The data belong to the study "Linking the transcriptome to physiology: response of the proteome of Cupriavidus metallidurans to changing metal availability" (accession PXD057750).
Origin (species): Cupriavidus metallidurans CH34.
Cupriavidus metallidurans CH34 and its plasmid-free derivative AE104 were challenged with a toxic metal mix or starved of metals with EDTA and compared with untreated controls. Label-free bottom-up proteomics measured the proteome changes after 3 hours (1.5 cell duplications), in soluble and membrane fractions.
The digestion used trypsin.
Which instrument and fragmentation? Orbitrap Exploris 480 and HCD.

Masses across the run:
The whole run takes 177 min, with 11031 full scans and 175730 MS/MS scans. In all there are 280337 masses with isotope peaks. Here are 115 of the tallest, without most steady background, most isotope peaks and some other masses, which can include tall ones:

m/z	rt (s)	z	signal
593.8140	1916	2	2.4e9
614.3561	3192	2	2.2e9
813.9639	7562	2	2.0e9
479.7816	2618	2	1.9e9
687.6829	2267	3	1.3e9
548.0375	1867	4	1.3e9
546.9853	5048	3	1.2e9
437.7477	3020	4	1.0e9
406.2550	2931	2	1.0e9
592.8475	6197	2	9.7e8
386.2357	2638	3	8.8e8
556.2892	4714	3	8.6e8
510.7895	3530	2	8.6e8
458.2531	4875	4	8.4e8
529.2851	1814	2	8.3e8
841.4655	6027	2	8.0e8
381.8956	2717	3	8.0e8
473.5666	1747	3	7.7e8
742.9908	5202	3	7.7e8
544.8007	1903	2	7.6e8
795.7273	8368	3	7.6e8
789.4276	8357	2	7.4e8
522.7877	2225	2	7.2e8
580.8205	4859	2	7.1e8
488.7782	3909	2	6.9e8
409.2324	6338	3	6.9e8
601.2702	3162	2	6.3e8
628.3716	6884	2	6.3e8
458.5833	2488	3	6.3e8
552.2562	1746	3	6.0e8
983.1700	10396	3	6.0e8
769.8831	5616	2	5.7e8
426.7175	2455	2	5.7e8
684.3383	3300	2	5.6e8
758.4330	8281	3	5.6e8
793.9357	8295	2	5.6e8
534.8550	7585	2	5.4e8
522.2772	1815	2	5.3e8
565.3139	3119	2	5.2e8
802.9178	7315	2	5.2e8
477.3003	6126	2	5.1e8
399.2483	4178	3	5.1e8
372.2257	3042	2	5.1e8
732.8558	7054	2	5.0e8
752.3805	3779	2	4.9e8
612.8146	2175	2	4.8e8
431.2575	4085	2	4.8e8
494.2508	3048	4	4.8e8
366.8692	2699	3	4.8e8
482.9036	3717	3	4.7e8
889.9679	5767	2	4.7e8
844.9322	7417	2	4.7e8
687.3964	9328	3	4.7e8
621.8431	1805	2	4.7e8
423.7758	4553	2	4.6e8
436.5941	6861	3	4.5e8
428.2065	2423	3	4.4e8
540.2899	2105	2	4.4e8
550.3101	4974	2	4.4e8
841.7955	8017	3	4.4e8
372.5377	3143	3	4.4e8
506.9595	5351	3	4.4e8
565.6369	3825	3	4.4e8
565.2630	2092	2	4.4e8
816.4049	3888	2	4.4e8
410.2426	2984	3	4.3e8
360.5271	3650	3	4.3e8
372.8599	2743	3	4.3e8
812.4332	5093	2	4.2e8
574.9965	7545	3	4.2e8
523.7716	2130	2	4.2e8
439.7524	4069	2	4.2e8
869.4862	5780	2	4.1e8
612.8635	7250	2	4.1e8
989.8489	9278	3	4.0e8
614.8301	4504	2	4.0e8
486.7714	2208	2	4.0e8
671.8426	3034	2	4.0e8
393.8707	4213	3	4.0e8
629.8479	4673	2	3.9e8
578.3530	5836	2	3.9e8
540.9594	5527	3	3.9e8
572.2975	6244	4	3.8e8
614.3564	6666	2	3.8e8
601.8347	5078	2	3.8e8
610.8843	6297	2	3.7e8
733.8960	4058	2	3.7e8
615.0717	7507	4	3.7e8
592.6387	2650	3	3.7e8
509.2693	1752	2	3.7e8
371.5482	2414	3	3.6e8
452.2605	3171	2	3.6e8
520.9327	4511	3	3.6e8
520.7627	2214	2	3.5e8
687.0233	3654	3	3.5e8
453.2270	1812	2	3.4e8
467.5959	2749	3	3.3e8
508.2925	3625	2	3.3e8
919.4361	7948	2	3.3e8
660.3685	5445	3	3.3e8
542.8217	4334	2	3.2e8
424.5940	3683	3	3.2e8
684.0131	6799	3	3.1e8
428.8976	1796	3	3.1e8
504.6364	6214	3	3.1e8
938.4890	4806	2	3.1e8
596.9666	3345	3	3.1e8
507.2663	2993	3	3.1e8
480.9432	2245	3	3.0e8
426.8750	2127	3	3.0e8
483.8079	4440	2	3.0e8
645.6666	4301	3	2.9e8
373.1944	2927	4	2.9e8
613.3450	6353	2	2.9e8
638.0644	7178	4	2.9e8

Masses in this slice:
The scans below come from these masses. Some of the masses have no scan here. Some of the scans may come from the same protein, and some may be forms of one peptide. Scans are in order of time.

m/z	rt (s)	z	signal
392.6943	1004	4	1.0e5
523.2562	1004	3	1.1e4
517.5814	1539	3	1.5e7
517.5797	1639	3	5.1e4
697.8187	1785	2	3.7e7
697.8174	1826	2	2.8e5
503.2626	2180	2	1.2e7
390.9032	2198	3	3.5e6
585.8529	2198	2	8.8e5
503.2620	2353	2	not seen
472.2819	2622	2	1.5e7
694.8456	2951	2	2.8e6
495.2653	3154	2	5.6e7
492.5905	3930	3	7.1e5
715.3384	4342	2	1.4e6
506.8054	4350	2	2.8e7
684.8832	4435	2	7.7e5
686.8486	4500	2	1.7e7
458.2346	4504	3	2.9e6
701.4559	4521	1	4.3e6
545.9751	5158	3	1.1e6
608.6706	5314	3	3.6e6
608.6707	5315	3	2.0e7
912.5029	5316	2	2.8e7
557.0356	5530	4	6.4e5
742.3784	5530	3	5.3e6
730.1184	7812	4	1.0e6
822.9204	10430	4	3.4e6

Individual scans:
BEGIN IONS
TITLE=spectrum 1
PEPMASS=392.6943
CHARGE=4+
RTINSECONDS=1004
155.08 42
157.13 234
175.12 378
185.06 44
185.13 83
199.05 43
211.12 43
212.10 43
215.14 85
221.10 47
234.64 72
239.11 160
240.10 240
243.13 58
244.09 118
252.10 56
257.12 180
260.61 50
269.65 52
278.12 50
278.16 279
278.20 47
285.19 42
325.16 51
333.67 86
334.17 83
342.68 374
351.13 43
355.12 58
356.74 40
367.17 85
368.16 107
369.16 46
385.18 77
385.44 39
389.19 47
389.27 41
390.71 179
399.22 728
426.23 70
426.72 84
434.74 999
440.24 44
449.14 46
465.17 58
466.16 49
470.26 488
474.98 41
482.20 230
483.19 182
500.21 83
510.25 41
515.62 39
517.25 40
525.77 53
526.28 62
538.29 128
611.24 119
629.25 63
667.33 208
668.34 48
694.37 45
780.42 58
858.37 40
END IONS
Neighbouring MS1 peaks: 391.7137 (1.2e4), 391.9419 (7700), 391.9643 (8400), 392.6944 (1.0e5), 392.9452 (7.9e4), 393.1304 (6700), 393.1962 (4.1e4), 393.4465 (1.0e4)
Potential peptides:
1. QQQDEAALESHRR - very high, 99%
From: Acetyl-CoA acetyltransferase (bktB, Q1LNN1)
Assignments: 157.13 [int(AL-CO)] | 175.12 [y1] | 185.13 [int(AL)] | 215.14 [int(LE-CO)] | 234.64 [y3++] | 239.11 [b2-H2O] | 240.10 [b2-NH3] | 243.13 [int(LE)] | 244.09 [int(QD)] | 257.12 [b2] | 269.65 [y4-NH3++] | 278.16 [y4++] | 333.67 [y5-H2O++] | 334.17 [y5-NH3++] | 342.68 [y5++] | 367.17 [b3-H2O] | 368.16 [b3-NH3] | 385.18 [b3] | 390.71 [y6-NH3++] | 399.22 [y6++] | 426.23 [y7-NH3++] | 434.74 [y7++] | 470.26 [y8++] | 482.20 [b4-H2O] | 500.21 [b4] | 525.77 [y9-H2O++] | 526.28 [y9-H2O++ M+1] | 538.29 [y4-NH3] | 611.24 [b5-H2O] | 629.25 [b5] | 667.33 [y5-NH3] | 780.42 [y6-NH3]

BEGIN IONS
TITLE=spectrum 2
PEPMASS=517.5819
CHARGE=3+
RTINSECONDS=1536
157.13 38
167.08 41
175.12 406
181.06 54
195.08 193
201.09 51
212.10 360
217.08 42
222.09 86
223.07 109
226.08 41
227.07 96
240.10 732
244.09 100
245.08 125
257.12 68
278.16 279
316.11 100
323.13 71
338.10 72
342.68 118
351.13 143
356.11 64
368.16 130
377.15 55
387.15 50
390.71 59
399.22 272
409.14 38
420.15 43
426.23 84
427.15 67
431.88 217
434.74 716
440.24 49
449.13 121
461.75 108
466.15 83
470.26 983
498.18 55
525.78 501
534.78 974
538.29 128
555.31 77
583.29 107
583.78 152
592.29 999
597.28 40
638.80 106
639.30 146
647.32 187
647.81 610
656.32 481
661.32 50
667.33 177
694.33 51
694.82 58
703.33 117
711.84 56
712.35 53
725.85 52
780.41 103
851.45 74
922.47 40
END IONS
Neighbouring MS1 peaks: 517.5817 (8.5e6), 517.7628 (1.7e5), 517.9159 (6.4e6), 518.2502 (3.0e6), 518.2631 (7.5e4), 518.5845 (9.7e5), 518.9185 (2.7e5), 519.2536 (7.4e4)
Relative to scan 1, this peptide measures about 17.02 Da lighter. Shared peaks include scan 1's y1, y4++, y5++, y6++, y7++ and y8++. Shifted by that mass: scan 1's b2 to 240.10, b3 to 368.16.
Potential peptides:
1. (pyro)-QQQDEAALESHRR - very high, 99%
From: Acetyl-CoA acetyltransferase (bktB, Q1LNN1)
Assignments: 175.12 [y1] | 201.09 [int(EA)] | 212.10 [a2] | 217.08 [int(ES)] | 222.09 [b2-H2O] | 223.07 [b2-NH3] | 227.07 [int(DE-H2O)] | 240.10 [b2] | 244.09 [int(QD)] | 245.08 [int(DE)] | 257.12 [int(QQ)] | 278.16 [y4++] | 316.11 [int(DEA)] | 342.68 [y5++] | 351.13 [b3-NH3] | 368.16 [b3] | 387.15 [int(DEAA)] | 390.71 [y6-NH3++] | 399.22 [y6++] | 426.23 [y7-NH3++] | 434.74 [y7++] | 461.75 [y8-NH3++] | 466.15 [b4-NH3] | 470.26 [y8++] | 525.78 [y9-H2O++] | 534.78 [y9++] | 538.29 [y4-NH3] | 555.31 [y4] | 583.29 [y10-H2O++] | 583.78 [y10-NH3++] | 592.29 [y10++] | 647.32 [y11-H2O++] | 647.81 [y11-NH3++] | 656.32 [y11++] | 667.33 [y5-NH3] | 711.84 [y12-NH3++] | 780.41 [y6-NH3] | 851.45 [y7-NH3]

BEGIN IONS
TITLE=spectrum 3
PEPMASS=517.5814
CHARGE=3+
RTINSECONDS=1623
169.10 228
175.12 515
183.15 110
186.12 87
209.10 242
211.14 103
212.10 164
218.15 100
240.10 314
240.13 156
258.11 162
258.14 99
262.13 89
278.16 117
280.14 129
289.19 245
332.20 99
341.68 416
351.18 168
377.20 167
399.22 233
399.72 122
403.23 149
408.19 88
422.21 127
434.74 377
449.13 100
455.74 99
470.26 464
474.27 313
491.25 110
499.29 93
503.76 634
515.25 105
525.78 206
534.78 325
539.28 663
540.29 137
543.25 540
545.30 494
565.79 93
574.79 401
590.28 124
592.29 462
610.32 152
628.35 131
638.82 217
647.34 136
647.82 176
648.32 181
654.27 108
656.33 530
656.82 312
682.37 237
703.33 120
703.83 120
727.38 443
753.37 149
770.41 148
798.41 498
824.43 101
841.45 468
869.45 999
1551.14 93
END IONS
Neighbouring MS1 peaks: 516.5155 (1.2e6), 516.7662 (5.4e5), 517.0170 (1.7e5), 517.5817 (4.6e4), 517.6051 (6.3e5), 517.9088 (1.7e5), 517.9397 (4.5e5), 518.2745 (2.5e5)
The same precursor as scan 2. Shared peaks include that scan's y1, y4++, y6++, y7++, y8++, y9++, y10++ and y11++.
Potential peptides:
1. (pyro)-QQQDEAALESHRR - very high, 99%
From: Acetyl-CoA acetyltransferase (bktB, Q1LNN1)
Assignments: 175.12 [y1] | 212.10 [a2] | 240.10 [b2] | 278.16 [y4++] | 399.22 [y6++] | 434.74 [y7++] | 470.26 [y8++] | 525.78 [y9-H2O++] | 534.78 [y9++] | 592.29 [y10++] | 656.33 [y11++]
Likely co-fragmented peptide: ERDAAIAAAHAAAGQK, charge 3, m/z 517.60; its peaks: 403.23 [y4] | 474.27 [y5] | 543.25 [b5] | 545.30 [y6] | 682.37 [y7] | 727.38 [b7] | 798.41 [b8] | 869.45 [b9]

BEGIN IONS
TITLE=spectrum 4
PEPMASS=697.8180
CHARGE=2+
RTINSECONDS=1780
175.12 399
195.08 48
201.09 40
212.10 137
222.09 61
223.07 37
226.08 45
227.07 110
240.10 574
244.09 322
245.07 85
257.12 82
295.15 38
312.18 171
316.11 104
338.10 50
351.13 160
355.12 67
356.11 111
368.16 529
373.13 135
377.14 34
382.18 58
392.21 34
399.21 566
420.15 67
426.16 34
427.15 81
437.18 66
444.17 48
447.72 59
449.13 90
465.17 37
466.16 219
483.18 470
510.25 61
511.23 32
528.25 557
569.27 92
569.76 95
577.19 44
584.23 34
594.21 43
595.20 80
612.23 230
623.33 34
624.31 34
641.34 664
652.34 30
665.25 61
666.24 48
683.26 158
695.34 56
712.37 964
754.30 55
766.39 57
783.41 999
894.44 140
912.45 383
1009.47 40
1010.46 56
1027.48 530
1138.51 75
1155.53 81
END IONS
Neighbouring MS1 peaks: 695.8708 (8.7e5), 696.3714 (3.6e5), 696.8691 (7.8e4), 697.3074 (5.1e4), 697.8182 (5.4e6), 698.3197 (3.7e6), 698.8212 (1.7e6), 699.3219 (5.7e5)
Against scan 3, this peptide measures about 156.10 Da lighter. Recurring here: that scan's b2 and y1. Shifted by that mass, divided by the ion's charge: that scan's y8++ to 392.21 (y7++ here).
Potential peptides:
1. (pyro)-QQQDEAALESHR - very high, 99%
From: Acetyl-CoA acetyltransferase (bktB, Q1LNN1)
Assignments: 175.12 [y1] | 201.09 [int(EA)] | 212.10 [a2] | 222.09 [b2-H2O] | 223.07 [b2-NH3] | 240.10 [b2] | 244.09 [int(QD)] | 257.12 [int(QQ)] | 295.15 [y2-NH3] | 312.18 [y2] | 316.11 [int(DEA)] | 351.13 [b3-NH3] | 355.12 [int(QDE-H2O)] | 368.16 [b3] | 373.13 [int(QDE)] | 382.18 [y3-NH3] | 392.21 [y7++] | 399.21 [y3] | 444.17 [int(QDEA)] | 447.72 [y8-H2O++] | 465.17 [b4-H2O] | 466.16 [b4-NH3] | 483.18 [b4] | 510.25 [y4-H2O] | 511.23 [y4-NH3] | 528.25 [y4] | 569.27 [y10-H2O++] | 569.76 [y10-NH3++] | 584.23 [a5] | 594.21 [b5-H2O] | 595.20 [b5-NH3] | 612.23 [b5] | 623.33 [y5-H2O] | 624.31 [y5-NH3] | 641.34 [y5] | 665.25 [b6-H2O] | 683.26 [b6] | 695.34 [y6-NH3] | 712.37 [y6] | 754.30 [b7] | 766.39 [y7-NH3] | 783.41 [y7] | 894.44 [y8-H2O] | 912.45 [y8] | 1009.47 [y9-H2O] | 1010.46 [y9-NH3] | 1027.48 [y9] | 1138.51 [y10-NH3] | 1155.53 [y10]

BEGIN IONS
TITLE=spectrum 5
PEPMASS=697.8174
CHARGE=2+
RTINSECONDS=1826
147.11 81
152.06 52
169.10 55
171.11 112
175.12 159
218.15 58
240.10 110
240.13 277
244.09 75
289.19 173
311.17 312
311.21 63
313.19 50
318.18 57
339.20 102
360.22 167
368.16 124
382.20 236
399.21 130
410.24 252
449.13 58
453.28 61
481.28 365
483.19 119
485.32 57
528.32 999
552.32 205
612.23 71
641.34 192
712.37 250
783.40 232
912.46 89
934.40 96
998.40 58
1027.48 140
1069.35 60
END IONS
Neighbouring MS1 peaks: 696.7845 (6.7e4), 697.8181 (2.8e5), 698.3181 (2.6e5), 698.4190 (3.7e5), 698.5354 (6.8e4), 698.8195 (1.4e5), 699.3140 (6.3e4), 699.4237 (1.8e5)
Same precursor as scan 4. The peaks in common include that scan's b5, y1, y3, y5, y6, y7, y8 and y9.
Potential peptides:
1. (pyro)-QQQDEAALESHR - very high, 99%
From: Acetyl-CoA acetyltransferase (bktB, Q1LNN1)
Assignments: 175.12 [y1] | 240.10 [b2] | 368.16 [b3] | 399.21 [y3] | 483.19 [b4] | 612.23 [b5] | 641.34 [y5] | 712.37 [y6] | 783.40 [y7] | 912.46 [y8] | 1027.48 [y9]

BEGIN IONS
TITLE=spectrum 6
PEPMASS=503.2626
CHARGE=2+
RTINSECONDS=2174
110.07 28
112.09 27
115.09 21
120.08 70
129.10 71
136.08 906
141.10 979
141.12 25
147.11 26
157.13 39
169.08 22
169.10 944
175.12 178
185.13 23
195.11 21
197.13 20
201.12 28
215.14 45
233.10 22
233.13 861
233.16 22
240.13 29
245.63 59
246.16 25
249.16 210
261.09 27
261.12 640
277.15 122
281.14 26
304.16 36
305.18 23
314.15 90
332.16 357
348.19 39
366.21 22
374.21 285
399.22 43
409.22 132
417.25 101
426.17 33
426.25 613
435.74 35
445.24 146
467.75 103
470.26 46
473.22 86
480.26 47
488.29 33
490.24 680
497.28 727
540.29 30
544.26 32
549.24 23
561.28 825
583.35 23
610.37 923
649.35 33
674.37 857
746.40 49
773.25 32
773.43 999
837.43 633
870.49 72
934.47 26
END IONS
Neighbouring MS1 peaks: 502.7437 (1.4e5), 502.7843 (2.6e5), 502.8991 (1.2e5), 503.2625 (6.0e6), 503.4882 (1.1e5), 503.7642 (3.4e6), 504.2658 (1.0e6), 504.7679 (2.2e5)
Potential peptides:
1. APYLAPM(ox)AR - very high, 99%
From: Acetyl-CoA acetyltransferase (bktB, Q1LNN1)
Assignments: 112.09 [immonium R-NH3] | 136.08 [immonium Y] | 141.10 [a2] | 157.13 [int(LA-CO)] | 169.10 [b2] | 175.12 [y1] | 185.13 [int(LA)] | 233.13 [int(PY-CO)] | 245.63 [y4++] | 246.16 [y2] | 249.16 [int(YL-CO)] | 261.12 [int(PY)] | 277.15 [int(YL)] | 281.14 [y5++] | 304.16 [a3] | 314.15 [b3-H2O] | 332.16 [b3] | 348.19 [int(YLA)] | 374.21 [int(PYL)] | 417.25 [a4] | 426.25 [y4-CH4SO] | 435.74 [y8-CH4SO++] | 445.24 [b4] | 467.75 [y8++] | 473.22 [y4-NH3] | 490.24 [y4] | 497.28 [y5-CH4SO] | 544.26 [y5-NH3] | 561.28 [y5] | 610.37 [y6-CH4SO] | 674.37 [y6] | 773.43 [y7-CH4SO] | 837.43 [y7] | 870.49 [y8-CH4SO]

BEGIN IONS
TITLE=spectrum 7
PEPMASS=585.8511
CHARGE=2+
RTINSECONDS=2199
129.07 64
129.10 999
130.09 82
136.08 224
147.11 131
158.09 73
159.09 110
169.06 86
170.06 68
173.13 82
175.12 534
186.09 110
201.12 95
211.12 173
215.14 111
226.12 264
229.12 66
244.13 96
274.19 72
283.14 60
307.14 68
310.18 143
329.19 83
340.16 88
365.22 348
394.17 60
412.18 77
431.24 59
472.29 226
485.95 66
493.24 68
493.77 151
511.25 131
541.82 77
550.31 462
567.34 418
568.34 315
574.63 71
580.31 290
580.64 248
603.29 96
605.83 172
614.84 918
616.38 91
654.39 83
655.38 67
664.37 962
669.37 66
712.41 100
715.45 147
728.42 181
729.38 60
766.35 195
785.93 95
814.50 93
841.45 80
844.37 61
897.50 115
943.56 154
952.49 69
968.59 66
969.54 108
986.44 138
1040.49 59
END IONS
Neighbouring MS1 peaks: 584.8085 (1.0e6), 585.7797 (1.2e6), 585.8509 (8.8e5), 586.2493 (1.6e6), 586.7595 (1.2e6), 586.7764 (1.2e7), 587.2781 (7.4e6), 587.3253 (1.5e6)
Potential peptides:
1. AREVVVVSGVR - very high, 99%
From: Acetyl-CoA acetyltransferase (bktB, Q1LNN1)
Assignments: 158.09 [y1-NH3] | 175.12 [y1] | 211.12 [b2-NH3] | 274.19 [y2] | 329.19 [a3] | 340.16 [b3-NH3] | 472.29 [y9++] | 541.82 [y10-NH3++] | 616.38 [y6] | 654.39 [b6] | 715.45 [y7] | 814.50 [y8] | 897.50 [b9] | 943.56 [y9]

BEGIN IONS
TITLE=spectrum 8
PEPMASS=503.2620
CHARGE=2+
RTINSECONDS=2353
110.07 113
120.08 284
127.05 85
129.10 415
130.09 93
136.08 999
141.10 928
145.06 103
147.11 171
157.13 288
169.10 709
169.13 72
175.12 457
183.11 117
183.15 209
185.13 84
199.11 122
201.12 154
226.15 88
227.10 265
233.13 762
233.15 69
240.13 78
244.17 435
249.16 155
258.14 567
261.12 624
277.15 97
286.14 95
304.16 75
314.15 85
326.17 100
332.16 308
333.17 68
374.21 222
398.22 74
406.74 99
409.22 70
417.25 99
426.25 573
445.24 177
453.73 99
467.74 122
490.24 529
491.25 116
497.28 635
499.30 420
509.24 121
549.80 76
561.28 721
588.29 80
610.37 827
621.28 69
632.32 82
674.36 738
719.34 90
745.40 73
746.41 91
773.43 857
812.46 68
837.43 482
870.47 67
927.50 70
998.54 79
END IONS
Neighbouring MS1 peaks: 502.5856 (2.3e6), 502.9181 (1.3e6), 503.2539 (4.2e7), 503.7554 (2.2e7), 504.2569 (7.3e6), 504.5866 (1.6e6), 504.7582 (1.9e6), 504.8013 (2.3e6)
The same precursor as scan 6, but 3 min later. Shared peaks include scan 6's b3, b4, y1, y4, y5, y6, y7 and y8++.
Potential peptides:
1. APYLAPM(ox)AR - very high, 99%
From: Acetyl-CoA acetyltransferase (bktB, Q1LNN1)
Assignments: 136.08 [immonium Y] | 141.10 [a2] | 169.10 [b2] | 175.12 [y1] | 304.16 [a3] | 314.15 [b3-H2O] | 332.16 [b3] | 374.21 [int(PYL)] | 417.25 [a4] | 426.25 [y4-CH4SO] | 445.24 [b4] | 467.74 [y8++] | 490.24 [y4] | 497.28 [y5-CH4SO] | 561.28 [y5] | 610.37 [y6-CH4SO] | 674.36 [y6] | 773.43 [y7-CH4SO] | 837.43 [y7]

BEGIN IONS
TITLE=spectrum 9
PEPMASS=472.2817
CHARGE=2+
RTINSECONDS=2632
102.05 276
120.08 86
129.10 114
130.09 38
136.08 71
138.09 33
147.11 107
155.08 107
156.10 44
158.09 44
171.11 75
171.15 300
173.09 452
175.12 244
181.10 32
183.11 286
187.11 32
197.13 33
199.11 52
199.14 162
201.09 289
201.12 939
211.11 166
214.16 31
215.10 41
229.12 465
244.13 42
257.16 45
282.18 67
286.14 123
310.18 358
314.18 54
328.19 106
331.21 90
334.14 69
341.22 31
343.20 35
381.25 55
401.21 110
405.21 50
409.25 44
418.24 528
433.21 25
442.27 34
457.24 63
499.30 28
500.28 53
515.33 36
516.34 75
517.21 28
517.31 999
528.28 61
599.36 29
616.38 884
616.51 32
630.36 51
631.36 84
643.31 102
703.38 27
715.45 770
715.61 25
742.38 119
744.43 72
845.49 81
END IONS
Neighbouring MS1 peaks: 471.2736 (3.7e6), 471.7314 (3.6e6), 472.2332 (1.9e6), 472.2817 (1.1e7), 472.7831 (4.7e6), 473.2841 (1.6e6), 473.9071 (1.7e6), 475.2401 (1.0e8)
Against scan 7, this peptide measures about 227.14 Da lighter. The peaks in common include scan 7's y1, y6 and y7.
Potential peptides:
1. EVVVVSGVR - very high, 99%
From: Acetyl-CoA acetyltransferase (bktB, Q1LNN1)
Assignments: 102.05 [a1] | 158.09 [y1-NH3] | 171.15 [int(VV-CO)] | 175.12 [y1] | 187.11 [int(VS)] | 199.14 [int(VV)] | 201.12 [a2] | 211.11 [b2-H2O] | 229.12 [b2] | 244.13 [int(VSG)] | 257.16 [y2-NH3] | 310.18 [b3-H2O] | 314.18 [y3-NH3] | 328.19 [b3] | 331.21 [y3] | 343.20 [int(VVSG)] | 401.21 [y4-NH3] | 409.25 [b4-H2O] | 418.24 [y4] | 499.30 [y5-H2O] | 500.28 [y5-NH3] | 517.31 [y5] | 616.38 [y6] | 715.45 [y7]
Likely co-fragmented peptide: AEVDAFYK, charge 2, m/z 471.73; its peaks: 147.11 [y1] | 201.09 [b2] | 457.24 [y3] | 528.28 [y4] | 643.31 [y5] | 742.38 [y6]

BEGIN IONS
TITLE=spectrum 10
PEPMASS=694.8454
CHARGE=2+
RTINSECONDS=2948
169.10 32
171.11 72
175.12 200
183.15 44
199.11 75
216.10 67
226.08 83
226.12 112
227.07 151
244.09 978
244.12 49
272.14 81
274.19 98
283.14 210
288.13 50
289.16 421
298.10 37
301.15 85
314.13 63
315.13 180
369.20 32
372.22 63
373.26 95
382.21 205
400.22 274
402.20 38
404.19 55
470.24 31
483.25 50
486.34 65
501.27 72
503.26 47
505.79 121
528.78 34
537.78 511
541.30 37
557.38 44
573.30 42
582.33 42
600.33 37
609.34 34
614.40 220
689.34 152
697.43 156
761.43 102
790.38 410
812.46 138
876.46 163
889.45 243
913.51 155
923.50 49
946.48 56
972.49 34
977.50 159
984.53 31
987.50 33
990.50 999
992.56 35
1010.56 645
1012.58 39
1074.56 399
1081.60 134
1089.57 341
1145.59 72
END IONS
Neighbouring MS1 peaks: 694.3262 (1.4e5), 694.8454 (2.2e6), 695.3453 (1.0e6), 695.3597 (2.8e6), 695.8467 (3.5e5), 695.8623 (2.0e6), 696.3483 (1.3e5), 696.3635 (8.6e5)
Potential peptides:
1. DQAPTDM(ox)GALVVR - very high, 99%
From: Acetyl-CoA acetyltransferase (bktB, Q1LNN1)
Assignments: 175.12 [y1] | 216.10 [a2] | 226.08 [b2-H2O] | 227.07 [b2-NH3] | 244.09 [b2] | 274.19 [y2] | 298.10 [b3-NH3] | 314.13 [int(PTD)] | 315.13 [b3] | 373.26 [y3] | 486.34 [y4] | 505.79 [y10-CH4SO++] | 528.78 [y10-H2O++] | 537.78 [y10++] | 541.30 [y11-CH4SO++] | 557.38 [y5] | 573.30 [y11++] | 614.40 [y6] | 697.43 [y7-CH4SO] | 761.43 [y7] | 812.46 [y8-CH4SO] | 876.46 [y8] | 913.51 [y9-CH4SO] | 977.50 [y9] | 1010.56 [y10-CH4SO] | 1074.56 [y10] | 1081.60 [y11-CH4SO] | 1145.59 [y11]

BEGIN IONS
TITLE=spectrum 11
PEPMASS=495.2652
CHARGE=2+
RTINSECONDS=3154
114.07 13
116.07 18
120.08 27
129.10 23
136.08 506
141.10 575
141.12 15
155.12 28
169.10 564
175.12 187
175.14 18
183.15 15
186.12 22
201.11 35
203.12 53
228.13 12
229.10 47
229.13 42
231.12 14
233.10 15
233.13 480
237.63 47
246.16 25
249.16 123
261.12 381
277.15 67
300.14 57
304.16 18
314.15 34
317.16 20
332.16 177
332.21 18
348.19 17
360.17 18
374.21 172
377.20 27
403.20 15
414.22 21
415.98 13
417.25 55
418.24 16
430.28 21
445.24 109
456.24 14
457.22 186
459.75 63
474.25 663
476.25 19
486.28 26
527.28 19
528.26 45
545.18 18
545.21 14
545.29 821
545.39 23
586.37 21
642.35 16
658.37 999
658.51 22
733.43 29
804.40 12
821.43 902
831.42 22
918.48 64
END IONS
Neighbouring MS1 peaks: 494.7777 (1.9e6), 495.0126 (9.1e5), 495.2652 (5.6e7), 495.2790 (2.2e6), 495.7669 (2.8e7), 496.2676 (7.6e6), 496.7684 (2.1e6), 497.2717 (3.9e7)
Relative to scan 8, the neutral mass is about 15.99 Da lighter. The peaks in common include scan 8's b2, b3, b4 and y1. Moved by the same mass, divided by the ion's charge: that scan's y4 to 474.25, y5 to 545.29, y6 to 658.37, y7 to 821.43, y8++ to 459.75.
Potential peptides:
1. APYLAPMAR - very high, 99%
From: Acetyl-CoA acetyltransferase (bktB, Q1LNN1)
Assignments: 136.08 [immonium Y] | 141.10 [a2] | 169.10 [b2] | 175.12 [y1] | 201.11 [int(PM-CO)] | 229.10 [int(PM)] | 229.13 [y2-NH3] | 233.13 [int(PY-CO)] | 237.63 [y4++] | 246.16 [y2] | 249.16 [int(YL-CO)] | 261.12 [int(PY)] | 277.15 [int(YL)] | 300.14 [int(APM)] | 304.16 [a3] | 314.15 [b3-H2O] | 332.16 [b3] | 348.19 [int(YLA)] | 360.17 [y3-NH3] | 374.21 [int(PYL)] | 377.20 [y3] | 417.25 [a4] | 445.24 [b4] | 457.22 [y4-NH3] | 459.75 [y8++] | 474.25 [y4] | 528.26 [y5-NH3] | 545.29 [y5] | 658.37 [y6] | 804.40 [y7-NH3] | 821.43 [y7] | 918.48 [y8]

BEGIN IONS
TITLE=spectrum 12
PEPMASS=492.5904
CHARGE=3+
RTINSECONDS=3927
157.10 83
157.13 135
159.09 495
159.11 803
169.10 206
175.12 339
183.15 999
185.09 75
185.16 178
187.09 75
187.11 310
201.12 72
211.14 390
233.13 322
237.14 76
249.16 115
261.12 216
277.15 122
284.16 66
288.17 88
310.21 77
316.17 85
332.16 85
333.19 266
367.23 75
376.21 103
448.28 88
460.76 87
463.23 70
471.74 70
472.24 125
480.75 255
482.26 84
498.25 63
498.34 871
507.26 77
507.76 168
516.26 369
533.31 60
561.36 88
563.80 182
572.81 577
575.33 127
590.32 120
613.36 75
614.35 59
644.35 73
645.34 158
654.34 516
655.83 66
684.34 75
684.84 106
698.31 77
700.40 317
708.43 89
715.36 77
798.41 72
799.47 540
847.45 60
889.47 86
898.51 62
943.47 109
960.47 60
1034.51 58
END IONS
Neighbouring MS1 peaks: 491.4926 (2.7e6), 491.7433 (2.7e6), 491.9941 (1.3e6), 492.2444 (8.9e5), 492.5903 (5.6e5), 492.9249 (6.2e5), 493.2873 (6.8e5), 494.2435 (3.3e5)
Relative to scan 6, this peptide measures about 470.24 Da heavier. Shared peaks include scan 6's b2, b3 and y1. Shifted by that mass, divided by the ion's charge: scan 6's y4++ to 480.75 (y8++ here), y5++ to 516.26 (y9++ here).
Potential peptides:
1. APYLAPM(ox)ARWGAR - high, 90%
From: Acetyl-CoA acetyltransferase (bktB, Q1LNN1)
Assignments: 159.09 [immonium W] | 169.10 [b2] | 175.12 [y1] | 332.16 [b3] | 480.75 [y8++] | 516.26 [y9++] | 572.81 [y10++] | 654.34 [y11++]

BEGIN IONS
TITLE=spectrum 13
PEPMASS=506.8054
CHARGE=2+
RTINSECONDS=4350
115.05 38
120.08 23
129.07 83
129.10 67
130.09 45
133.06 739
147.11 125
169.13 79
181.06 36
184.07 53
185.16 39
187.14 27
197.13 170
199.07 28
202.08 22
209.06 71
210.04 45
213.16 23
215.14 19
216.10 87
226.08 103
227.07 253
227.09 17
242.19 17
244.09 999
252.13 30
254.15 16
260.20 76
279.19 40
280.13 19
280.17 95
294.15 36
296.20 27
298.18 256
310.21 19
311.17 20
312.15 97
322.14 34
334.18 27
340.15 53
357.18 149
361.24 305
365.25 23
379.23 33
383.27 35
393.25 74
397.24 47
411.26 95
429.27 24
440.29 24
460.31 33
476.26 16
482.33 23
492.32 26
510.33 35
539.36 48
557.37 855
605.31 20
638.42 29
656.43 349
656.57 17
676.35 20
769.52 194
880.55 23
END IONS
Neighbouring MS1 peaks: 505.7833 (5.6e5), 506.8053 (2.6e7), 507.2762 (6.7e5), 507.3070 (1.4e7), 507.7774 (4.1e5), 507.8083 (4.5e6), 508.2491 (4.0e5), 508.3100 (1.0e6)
Potential peptides:
1. DQIVPVTLK - very high, 99%
From: Acetyl-CoA acetyltransferase (bktB, Q1LNN1)
Assignments: 129.10 [y1-H2O] | 130.09 [y1-NH3] | 147.11 [y1] | 169.13 [int(VP-CO)] | 185.16 [int(IV-CO)] | 187.14 [int(TL-CO)] | 197.13 [int(VP)] | 213.16 [int(IV)] | 215.14 [int(TL)] | 216.10 [a2] | 226.08 [b2-H2O] | 227.07 [b2-NH3] | 242.19 [y2-H2O] | 244.09 [b2] | 260.20 [y2] | 279.19 [y5++] | 280.17 [int(PVT-H2O)] | 296.20 [int(VPV)] | 298.18 [int(PVT)] | 310.21 [int(IVP)] | 340.15 [b3-NH3] | 357.18 [b3] | 361.24 [y3] | 397.24 [int(VPVT)] | 411.26 [int(PVTL)] | 440.29 [y8-H2O++] | 460.31 [y4] | 539.36 [y5-H2O] | 557.37 [y5] | 638.42 [y6-H2O] | 656.43 [y6] | 769.52 [y7] | 880.55 [y8-NH3]

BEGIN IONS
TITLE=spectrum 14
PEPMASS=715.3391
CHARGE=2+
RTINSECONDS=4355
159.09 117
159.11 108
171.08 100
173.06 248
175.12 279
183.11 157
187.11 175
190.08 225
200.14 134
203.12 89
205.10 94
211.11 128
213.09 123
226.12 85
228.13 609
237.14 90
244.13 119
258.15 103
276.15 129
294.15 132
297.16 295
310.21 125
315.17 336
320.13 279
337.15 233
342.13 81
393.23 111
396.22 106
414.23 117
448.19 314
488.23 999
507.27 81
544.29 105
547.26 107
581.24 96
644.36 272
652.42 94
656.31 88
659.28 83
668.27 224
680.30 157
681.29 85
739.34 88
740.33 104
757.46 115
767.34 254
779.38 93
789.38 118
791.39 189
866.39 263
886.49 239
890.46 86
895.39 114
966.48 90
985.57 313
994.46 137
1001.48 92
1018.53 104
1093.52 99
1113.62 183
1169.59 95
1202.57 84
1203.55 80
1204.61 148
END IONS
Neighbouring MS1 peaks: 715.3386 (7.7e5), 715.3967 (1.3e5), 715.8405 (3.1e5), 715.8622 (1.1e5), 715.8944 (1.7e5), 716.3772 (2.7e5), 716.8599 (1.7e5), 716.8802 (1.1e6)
Potential peptides:
1. AGVSGDDVGHVVFGN - moderate, 80%
From: Acetyl-CoA acetyltransferase (bktB, Q1LNN1), if the peptide is right
Assignments: 173.06 [y2-NH3] | 190.08 [y2] | 200.14 [a3] | 226.12 [int(GVS-H2O)] | 228.13 [b3] | 244.13 [int(GVS)] | 294.15 [int(VGH)] | 297.16 [b4-H2O] | 315.17 [b4] | 337.15 [y3] | 448.19 [b10++] | 547.26 [b12++] | 740.33 [b9-H2O] | 895.39 [b10] | 994.46 [b11] | 1093.52 [b12]

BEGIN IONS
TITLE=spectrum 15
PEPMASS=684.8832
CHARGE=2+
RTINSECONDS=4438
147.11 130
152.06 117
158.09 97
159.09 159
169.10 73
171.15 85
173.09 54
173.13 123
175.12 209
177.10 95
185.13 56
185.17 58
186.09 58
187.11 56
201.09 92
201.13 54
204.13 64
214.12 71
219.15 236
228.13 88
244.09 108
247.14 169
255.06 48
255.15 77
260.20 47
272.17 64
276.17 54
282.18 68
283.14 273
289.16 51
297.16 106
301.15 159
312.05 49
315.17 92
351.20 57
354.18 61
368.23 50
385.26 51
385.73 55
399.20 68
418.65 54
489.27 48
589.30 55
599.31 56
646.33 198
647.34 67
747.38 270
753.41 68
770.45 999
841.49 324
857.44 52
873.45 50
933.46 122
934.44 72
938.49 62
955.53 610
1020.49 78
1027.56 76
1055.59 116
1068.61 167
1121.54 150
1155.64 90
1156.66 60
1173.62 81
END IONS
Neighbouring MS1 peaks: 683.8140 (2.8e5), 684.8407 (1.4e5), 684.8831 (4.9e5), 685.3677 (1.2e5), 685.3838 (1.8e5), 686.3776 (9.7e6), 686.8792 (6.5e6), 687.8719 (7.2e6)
Potential peptides:
1. GGVSINAPALTVNR - very high, 99%
From: Acetyl-CoA acetyltransferase (bktB, Q1LNN1)
Assignments: 158.09 [y1-NH3] | 169.10 [int(AP)] | 175.12 [y1] | 185.13 [int(AL)] | 186.09 [int(NA)] | 187.11 [int(VS)] | 214.12 [b3] | 228.13 [int(IN)] | 282.18 [int(PAL)] | 283.14 [b4-H2O] | 289.16 [y2] | 297.16 [int(SIN-H2O)] | 301.15 [b4] | 315.17 [int(SIN)] | 354.18 [int(NAPA)] | 385.73 [y7++] | 489.27 [y4] | 599.31 [b7] | 770.45 [y7] | 841.49 [y8] | 938.49 [y9-NH3] | 955.53 [y9] | 1068.61 [y10] | 1155.64 [y11]

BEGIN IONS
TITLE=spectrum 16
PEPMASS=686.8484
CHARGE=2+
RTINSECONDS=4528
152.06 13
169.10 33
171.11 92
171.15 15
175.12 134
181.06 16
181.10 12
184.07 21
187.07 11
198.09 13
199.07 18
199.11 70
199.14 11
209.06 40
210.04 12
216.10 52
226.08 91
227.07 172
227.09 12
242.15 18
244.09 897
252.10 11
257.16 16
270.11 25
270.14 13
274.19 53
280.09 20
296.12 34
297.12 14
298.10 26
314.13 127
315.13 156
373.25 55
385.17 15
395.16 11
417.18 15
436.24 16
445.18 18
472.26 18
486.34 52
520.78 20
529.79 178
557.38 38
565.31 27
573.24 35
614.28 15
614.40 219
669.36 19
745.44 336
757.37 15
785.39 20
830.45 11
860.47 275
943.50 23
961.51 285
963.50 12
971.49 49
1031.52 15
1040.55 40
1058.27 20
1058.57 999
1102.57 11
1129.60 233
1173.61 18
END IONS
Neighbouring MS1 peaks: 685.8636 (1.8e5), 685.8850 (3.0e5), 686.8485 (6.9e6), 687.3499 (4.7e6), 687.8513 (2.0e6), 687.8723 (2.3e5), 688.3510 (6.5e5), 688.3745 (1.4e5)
Compared with scan 10, the neutral mass is about 15.99 Da lighter. The peaks in common include that scan's b2, b3, y1, y2, y3, y4, y5 and y6. Shifted by that mass, divided by the ion's charge: scan 10's y7 to 745.44, y8 to 860.47, y9 to 961.51, y10 to 1058.57, y10++ to 529.79.
Potential peptides:
1. DQAPTDMGALVVR - very high, 99%
From: Acetyl-CoA acetyltransferase (bktB, Q1LNN1)
Assignments: 169.10 [int(AP)] | 171.11 [int(PT-CO)] | 171.15 [int(VV-CO)] | 175.12 [y1] | 181.10 [int(PT-H2O)] | 199.11 [int(PT)] | 199.14 [int(VV)] | 216.10 [a2] | 226.08 [b2-H2O] | 227.07 [b2-NH3] | 242.15 [int(GAL)] | 244.09 [b2] | 257.16 [y2-NH3] | 270.14 [int(APT)] | 274.19 [y2] | 296.12 [int(PTD-H2O)] | 297.12 [b3-H2O] | 298.10 [b3-NH3] | 314.13 [int(PTD)] | 315.13 [b3] | 373.25 [y3] | 385.17 [int(APTD)] | 395.16 [b4-NH3] | 445.18 [int(PTDM)] | 472.26 [y9-H2O++] | 486.34 [y4] | 520.78 [y10-H2O++] | 529.79 [y10++] | 557.38 [y5] | 565.31 [y11++] | 573.24 [int(PTDMGA)] | 614.40 [y6] | 745.44 [y7] | 860.47 [y8] | 943.50 [y9-H2O] | 961.51 [y9] | 1040.55 [y10-H2O] | 1058.57 [y10] | 1129.60 [y11]

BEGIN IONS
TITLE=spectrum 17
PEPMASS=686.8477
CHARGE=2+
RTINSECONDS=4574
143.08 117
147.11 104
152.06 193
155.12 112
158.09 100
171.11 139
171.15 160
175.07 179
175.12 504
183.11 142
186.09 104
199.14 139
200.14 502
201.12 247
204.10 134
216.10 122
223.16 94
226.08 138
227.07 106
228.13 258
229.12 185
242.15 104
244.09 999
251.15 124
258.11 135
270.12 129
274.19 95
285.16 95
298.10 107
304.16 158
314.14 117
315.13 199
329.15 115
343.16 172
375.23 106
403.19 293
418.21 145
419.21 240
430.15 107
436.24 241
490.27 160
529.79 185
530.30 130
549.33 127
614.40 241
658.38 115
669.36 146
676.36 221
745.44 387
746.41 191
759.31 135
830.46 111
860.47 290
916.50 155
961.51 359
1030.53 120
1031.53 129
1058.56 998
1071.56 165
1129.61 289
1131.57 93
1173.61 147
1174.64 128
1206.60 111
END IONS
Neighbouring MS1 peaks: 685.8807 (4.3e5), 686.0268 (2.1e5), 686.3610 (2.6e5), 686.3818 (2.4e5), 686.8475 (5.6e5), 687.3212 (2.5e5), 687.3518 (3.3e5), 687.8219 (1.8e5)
The same precursor as scan 16. Recurring here: that scan's y2, y6, y7, y8, y9, y10, y10++ and y11.
Potential peptides:
1. DQAPTDMGALVVR - very high, 99%
From: Acetyl-CoA acetyltransferase (bktB, Q1LNN1)
Assignments: 158.09 [y1-NH3] | 171.15 [int(VV-CO)] | 175.12 [y1] | 199.14 [int(VV)] | 216.10 [a2] | 226.08 [b2-H2O] | 227.07 [b2-NH3] | 242.15 [int(GAL)] | 244.09 [b2] | 274.19 [y2] | 298.10 [b3-NH3] | 314.14 [int(PTD)] | 315.13 [b3] | 529.79 [y10++] | 614.40 [y6] | 745.44 [y7] | 759.31 [b7] | 860.47 [y8] | 961.51 [y9] | 1058.56 [y10] | 1129.61 [y11]

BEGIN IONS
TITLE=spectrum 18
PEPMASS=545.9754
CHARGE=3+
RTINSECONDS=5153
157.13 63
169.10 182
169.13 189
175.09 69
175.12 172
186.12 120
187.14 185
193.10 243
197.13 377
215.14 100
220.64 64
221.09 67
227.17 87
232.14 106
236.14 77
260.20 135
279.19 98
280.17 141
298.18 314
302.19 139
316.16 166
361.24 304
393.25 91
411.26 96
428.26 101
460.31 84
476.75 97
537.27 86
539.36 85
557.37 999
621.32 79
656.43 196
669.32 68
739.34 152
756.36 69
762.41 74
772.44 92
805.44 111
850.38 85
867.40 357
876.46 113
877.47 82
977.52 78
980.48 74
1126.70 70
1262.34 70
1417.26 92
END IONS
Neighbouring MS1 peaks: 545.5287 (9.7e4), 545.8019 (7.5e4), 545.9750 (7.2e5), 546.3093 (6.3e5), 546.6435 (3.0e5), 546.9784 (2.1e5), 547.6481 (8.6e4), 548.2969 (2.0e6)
Potential peptides:
1. AGYFK(cam)DQIVPVTLK - low, 40%
2. (cam)-AGYFKDQIVPVTLK - very low, 30%
The fragments leave the site open.
From: Acetyl-CoA acetyltransferase (bktB, Q1LNN1), if the peptide is right
Assignments, assuming the first: 260.20 [y2] | 279.19 [y5++] | 280.17 [int(PVT-H2O)] | 298.18 [int(PVT)] | 361.24 [y3] | 411.26 [int(PVTL)] | 460.31 [y4] | 539.36 [y5-H2O] | 557.37 [y5] | 656.43 [y6] | 739.34 [b6] | 850.38 [b7-NH3] | 867.40 [b7] | 980.48 [b8]

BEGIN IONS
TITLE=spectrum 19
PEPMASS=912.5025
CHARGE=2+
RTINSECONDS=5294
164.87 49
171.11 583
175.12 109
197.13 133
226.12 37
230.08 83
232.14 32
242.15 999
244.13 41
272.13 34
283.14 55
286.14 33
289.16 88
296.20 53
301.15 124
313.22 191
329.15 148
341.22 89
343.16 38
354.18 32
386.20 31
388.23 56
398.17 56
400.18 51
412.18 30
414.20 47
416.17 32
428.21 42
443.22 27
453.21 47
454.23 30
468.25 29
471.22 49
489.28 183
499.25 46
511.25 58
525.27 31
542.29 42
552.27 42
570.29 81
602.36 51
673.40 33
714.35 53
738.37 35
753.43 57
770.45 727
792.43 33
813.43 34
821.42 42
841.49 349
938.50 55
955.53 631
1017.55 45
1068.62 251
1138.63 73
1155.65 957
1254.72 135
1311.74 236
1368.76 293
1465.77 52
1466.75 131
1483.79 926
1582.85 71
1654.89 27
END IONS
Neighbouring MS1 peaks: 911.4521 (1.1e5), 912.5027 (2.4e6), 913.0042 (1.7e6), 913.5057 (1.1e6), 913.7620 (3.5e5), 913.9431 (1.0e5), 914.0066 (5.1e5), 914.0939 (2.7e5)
Compared with scan 15, this peptide measures about 455.24 Da heavier. Recurring here: scan 15's y1, y2, y4, y7, y8, y9, y10 and y11.
Potential peptides:
1. VAAVN(deam)GGVSINAPALTVNR - very high, 99%
From: Acetyl-CoA acetyltransferase (bktB, Q1LNN1)
Assignments: 171.11 [b2] | 175.12 [y1] | 226.12 [int(GVS-H2O)] | 230.08 [int(N(deam)GG)] | 242.15 [b3] | 244.13 [int(GVS)] | 283.14 [int(NAP)] | 286.14 [int(AVN(deam))] | 289.16 [y2] | 301.15 [int(GGVS)] | 313.22 [a4] | 329.15 [int(VN(deam)GG)] | 341.22 [b4] | 343.16 [int(AVN(deam)G)] | 354.18 [int(NAPA)] | 386.20 [int(SINA)] | 388.23 [y3] | 489.28 [y4] | 552.27 [b7-H2O] | 570.29 [b7] | 602.36 [y5] | 673.40 [y6] | 738.37 [b9-H2O] | 753.43 [y7-NH3] | 770.45 [y7] | 841.49 [y8] | 938.50 [y9-NH3] | 955.53 [y9] | 1068.62 [y10] | 1138.63 [y11-NH3] | 1155.65 [y11] | 1254.72 [y12] | 1311.74 [y13] | 1368.76 [y14] | 1465.77 [y15-H2O] | 1466.75 [y15-NH3] | 1483.79 [y15] | 1582.85 [y16]

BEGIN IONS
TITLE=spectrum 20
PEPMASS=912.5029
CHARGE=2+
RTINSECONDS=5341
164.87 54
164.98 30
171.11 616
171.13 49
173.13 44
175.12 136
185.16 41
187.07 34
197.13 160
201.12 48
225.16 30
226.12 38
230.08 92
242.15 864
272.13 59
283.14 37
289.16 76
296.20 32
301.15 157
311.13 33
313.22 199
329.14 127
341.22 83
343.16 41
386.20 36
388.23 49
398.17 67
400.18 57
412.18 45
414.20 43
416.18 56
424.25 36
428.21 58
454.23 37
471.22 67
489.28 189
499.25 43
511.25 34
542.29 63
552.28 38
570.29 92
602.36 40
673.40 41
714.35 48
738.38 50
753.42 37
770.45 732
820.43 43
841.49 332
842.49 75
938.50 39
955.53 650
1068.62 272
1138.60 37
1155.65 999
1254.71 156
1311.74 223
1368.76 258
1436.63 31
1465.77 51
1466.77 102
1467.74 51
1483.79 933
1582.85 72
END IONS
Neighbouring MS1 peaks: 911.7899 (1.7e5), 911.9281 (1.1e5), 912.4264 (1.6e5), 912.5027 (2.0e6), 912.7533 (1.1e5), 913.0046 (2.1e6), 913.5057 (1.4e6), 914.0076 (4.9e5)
The same precursor as scan 19. The peaks in common include that scan's y9, y10, y11, y12, y13, y14, y15 and y16.
Potential peptides:
1. VAAVN(deam)GGVSINAPALTVNR - very high, 99%
From: Acetyl-CoA acetyltransferase (bktB, Q1LNN1)
Assignments: 171.11 [b2] | 173.13 [int(SI-CO)] | 175.12 [y1] | 201.12 [int(SI)] | 230.08 [int(N(deam)GG)] | 242.15 [b3] | 289.16 [y2] | 301.15 [int(GGVS)] | 313.22 [a4] | 329.14 [int(VN(deam)GG)] | 341.22 [b4] | 343.16 [int(AVN(deam)G)] | 388.23 [y3] | 489.28 [y4] | 542.29 [a7] | 552.28 [b7-H2O] | 570.29 [b7] | 602.36 [y5] | 673.40 [y6] | 738.38 [b9-H2O] | 753.42 [y7-NH3] | 770.45 [y7] | 841.49 [y8] | 955.53 [y9] | 1068.62 [y10] | 1155.65 [y11] | 1254.71 [y12] | 1311.74 [y13] | 1368.76 [y14] | 1465.77 [y15-H2O] | 1466.77 [y15-NH3] | 1483.79 [y15] | 1582.85 [y16]

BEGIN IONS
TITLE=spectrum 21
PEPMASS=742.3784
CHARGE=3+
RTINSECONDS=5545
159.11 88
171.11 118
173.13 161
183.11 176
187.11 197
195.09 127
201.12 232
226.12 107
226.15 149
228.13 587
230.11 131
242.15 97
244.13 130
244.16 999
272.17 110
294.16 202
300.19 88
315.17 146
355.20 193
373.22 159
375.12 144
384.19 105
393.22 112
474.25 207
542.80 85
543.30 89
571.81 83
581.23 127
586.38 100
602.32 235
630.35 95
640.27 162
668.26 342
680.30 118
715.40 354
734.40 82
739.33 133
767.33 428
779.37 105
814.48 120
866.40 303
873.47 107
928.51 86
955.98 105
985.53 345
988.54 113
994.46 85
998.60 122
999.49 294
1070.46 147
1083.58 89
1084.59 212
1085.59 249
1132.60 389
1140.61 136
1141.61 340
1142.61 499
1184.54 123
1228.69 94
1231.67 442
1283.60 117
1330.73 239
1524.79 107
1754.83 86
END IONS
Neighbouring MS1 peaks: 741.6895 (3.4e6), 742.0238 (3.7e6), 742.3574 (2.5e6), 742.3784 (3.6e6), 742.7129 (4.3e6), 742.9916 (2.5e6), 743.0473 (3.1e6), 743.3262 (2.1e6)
Potential peptides:
1. AGVSGDDVGHVVFGNVIQTEPK - very high, 99%
From: Acetyl-CoA acetyltransferase (bktB, Q1LNN1)
Assignments: 187.11 [y3++] | 195.09 [int(GH)] | 226.12 [int(GVS-H2O)] | 226.15 [y2-H2O] | 228.13 [b3] | 230.11 [int(QT)] | 242.15 [int(IQ)] | 244.13 [int(GVS)] | 244.16 [y2] | 294.16 [int(VGH)] | 315.17 [b4] | 355.20 [y3-H2O] | 375.12 [int(SGDD)] | 393.22 [int(VGHV)] | 474.25 [y4] | 602.32 [y5] | 715.40 [y6] | 734.40 [y13++] | 814.48 [y7] | 928.51 [y8] | 955.98 [y18++] | 985.53 [y9] | 994.46 [b11] | 999.49 [y19++] | 1132.60 [y10] | 1231.67 [y11] | 1330.73 [y12] | 1524.79 [y14]

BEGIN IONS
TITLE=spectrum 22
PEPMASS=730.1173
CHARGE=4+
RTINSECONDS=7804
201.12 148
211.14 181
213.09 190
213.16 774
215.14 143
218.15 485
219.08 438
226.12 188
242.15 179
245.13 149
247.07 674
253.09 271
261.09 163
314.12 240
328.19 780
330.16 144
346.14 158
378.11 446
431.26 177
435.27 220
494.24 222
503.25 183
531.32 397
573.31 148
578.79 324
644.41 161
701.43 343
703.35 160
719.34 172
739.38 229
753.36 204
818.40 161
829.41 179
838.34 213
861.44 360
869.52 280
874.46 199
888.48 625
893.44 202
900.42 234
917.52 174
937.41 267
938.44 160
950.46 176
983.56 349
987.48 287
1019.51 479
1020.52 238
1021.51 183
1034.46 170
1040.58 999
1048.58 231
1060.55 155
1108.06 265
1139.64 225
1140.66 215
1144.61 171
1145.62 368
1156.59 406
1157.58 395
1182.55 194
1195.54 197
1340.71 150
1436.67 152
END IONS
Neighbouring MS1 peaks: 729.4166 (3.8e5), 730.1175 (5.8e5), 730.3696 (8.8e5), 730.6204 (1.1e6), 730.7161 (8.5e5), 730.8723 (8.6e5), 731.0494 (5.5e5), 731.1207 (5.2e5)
Potential peptides:
1. LVDMMLGALHDPFHAIHMGVTAENVAK - high, 90%
From: Acetyl-CoA acetyltransferase (bktB, Q1LNN1)
Assignments: 201.12 [y2-NH3] | 213.16 [b2] | 218.15 [y2] | 242.15 [int(LGA)] | 328.19 [b3] | 346.14 [int(VDM)] | 378.11 [int(DMM)] | 431.26 [y4] | 578.79 [y11++] | 703.35 [b6] | 739.38 [y14++] | 861.44 [y16++] | 888.48 [y9] | 987.48 [y18++] | 1019.51 [y10] | 1108.06 [y21++] | 1156.59 [y11] | 1340.71 [y13]
Likely co-fragmented peptide: EAMEYDVVIVGGGPAGLATAIR, charge 3, m/z 730.38; its peaks: 531.32 [y5] | 644.41 [y6] | 701.43 [y7] | 869.52 [y9] | 983.56 [y11] | 1040.58 [y12]

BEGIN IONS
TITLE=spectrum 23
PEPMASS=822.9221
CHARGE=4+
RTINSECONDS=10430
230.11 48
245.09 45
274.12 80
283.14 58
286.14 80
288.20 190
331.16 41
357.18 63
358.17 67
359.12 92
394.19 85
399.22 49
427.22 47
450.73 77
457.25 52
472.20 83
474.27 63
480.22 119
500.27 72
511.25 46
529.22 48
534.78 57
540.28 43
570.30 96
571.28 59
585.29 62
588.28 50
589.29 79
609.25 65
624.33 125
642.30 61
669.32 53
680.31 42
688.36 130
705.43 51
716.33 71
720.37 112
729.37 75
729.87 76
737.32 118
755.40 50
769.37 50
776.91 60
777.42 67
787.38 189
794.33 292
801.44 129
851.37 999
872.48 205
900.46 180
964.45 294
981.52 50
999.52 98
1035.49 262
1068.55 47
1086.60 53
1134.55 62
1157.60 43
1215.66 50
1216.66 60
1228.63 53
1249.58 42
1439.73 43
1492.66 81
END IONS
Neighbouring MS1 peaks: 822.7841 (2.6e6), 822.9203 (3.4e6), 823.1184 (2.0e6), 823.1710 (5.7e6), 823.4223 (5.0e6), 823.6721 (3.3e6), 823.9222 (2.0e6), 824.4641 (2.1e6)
Potential peptides:
1. LC(cam)GSGLQAIVSAAQTILLGDADVAIGGGAESMSR - very high, 99%
From: Acetyl-CoA acetyltransferase (bktB, Q1LNN1)
Assignments: 230.11 [int(QT)] | 274.12 [b2] | 286.14 [int(LGD)] | 357.18 [int(LGDA)] | 359.12 [int(GDAD)] | 399.22 [int(LLGD)] | 480.22 [y4] | 588.28 [b6] | 680.31 [y6] | 716.33 [b7] | 737.32 [y7] | 769.37 [b8-H2O] | 787.38 [b8] | 794.33 [y8] | 851.37 [y9] | 900.46 [b9] | 964.45 [y10] | 981.52 [b10-H2O] | 999.52 [b10] | 1035.49 [y11] | 1068.55 [b11-H2O] | 1134.55 [y12] | 1157.60 [b12] | 1228.63 [b13] | 1249.58 [y13] | 1439.73 [b15-H2O] | 1492.66 [y16]
Likely co-fragmented peptide: AVPDALNIPM(ox)LVETLAIVDADLR, charge 3, m/z 822.45; its peaks: 288.20 [y2] | 474.27 [y4] | 589.29 [y5] | 688.36 [y6] | 801.44 [y7] | 872.48 [y8] | 1215.66 [y11]

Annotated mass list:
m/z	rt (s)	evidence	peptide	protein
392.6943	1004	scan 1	QQQDEAALESHRR	bktB
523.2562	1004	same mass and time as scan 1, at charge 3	QQQDEAALESHRR	bktB
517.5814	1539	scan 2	(pyro)-QQQDEAALESHRR	bktB
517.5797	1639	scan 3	(pyro)-QQQDEAALESHRR	bktB
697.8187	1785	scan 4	(pyro)-QQQDEAALESHR	bktB
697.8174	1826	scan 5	(pyro)-QQQDEAALESHR	bktB
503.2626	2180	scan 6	APYLAPM(ox)AR	bktB
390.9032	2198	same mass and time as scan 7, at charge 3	AREVVVVSGVR	bktB
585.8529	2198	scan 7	AREVVVVSGVR	bktB
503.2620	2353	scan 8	APYLAPM(ox)AR	bktB
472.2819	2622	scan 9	EVVVVSGVR	bktB
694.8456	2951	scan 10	DQAPTDM(ox)GALVVR	bktB
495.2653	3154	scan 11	APYLAPMAR	bktB
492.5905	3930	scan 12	APYLAPM(ox)ARWGAR	bktB
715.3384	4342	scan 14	AGVSGDDVGHVVFGN (uncertain)	bktB, if the peptide is right
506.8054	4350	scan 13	DQIVPVTLK	bktB
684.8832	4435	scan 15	GGVSINAPALTVNR	bktB
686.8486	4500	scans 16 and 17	DQAPTDMGALVVR	bktB
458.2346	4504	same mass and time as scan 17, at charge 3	DQAPTDMGALVVR	bktB
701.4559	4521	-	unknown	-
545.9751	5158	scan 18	AGYFK(cam)DQIVPVTLK (only a guess)	bktB, if the peptide is right
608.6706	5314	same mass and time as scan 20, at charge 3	VAAVN(deam)GGVSINAPALTVNR	bktB
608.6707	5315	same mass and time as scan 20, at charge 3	VAAVN(deam)GGVSINAPALTVNR	bktB
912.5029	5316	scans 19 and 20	VAAVN(deam)GGVSINAPALTVNR	bktB
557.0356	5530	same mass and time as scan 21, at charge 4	AGVSGDDVGHVVFGNVIQTEPK	bktB
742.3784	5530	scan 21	AGVSGDDVGHVVFGNVIQTEPK	bktB
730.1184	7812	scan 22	LVDMMLGALHDPFHAIHMGVTAENVAK	bktB
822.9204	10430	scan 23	LC(cam)GSGLQAIVSAAQTILLGDADVAIGGGAESMSR	bktB

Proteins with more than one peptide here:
- Scans 1, 2, 3, 4, 5, 6, 7, 8, 9, 10, 11, 12, 13, 15, 16, 17, 19, 20, 21, 22 and 23: 13 peptides of Acetyl-CoA acetyltransferase (bktB, Q1LNN1). These scans cover residues 2-12, 24-36, 42-63, 70-135, 141-167, 174-186 and 198-206 of its 394 residues. Scans 14 and 18 may belong here too.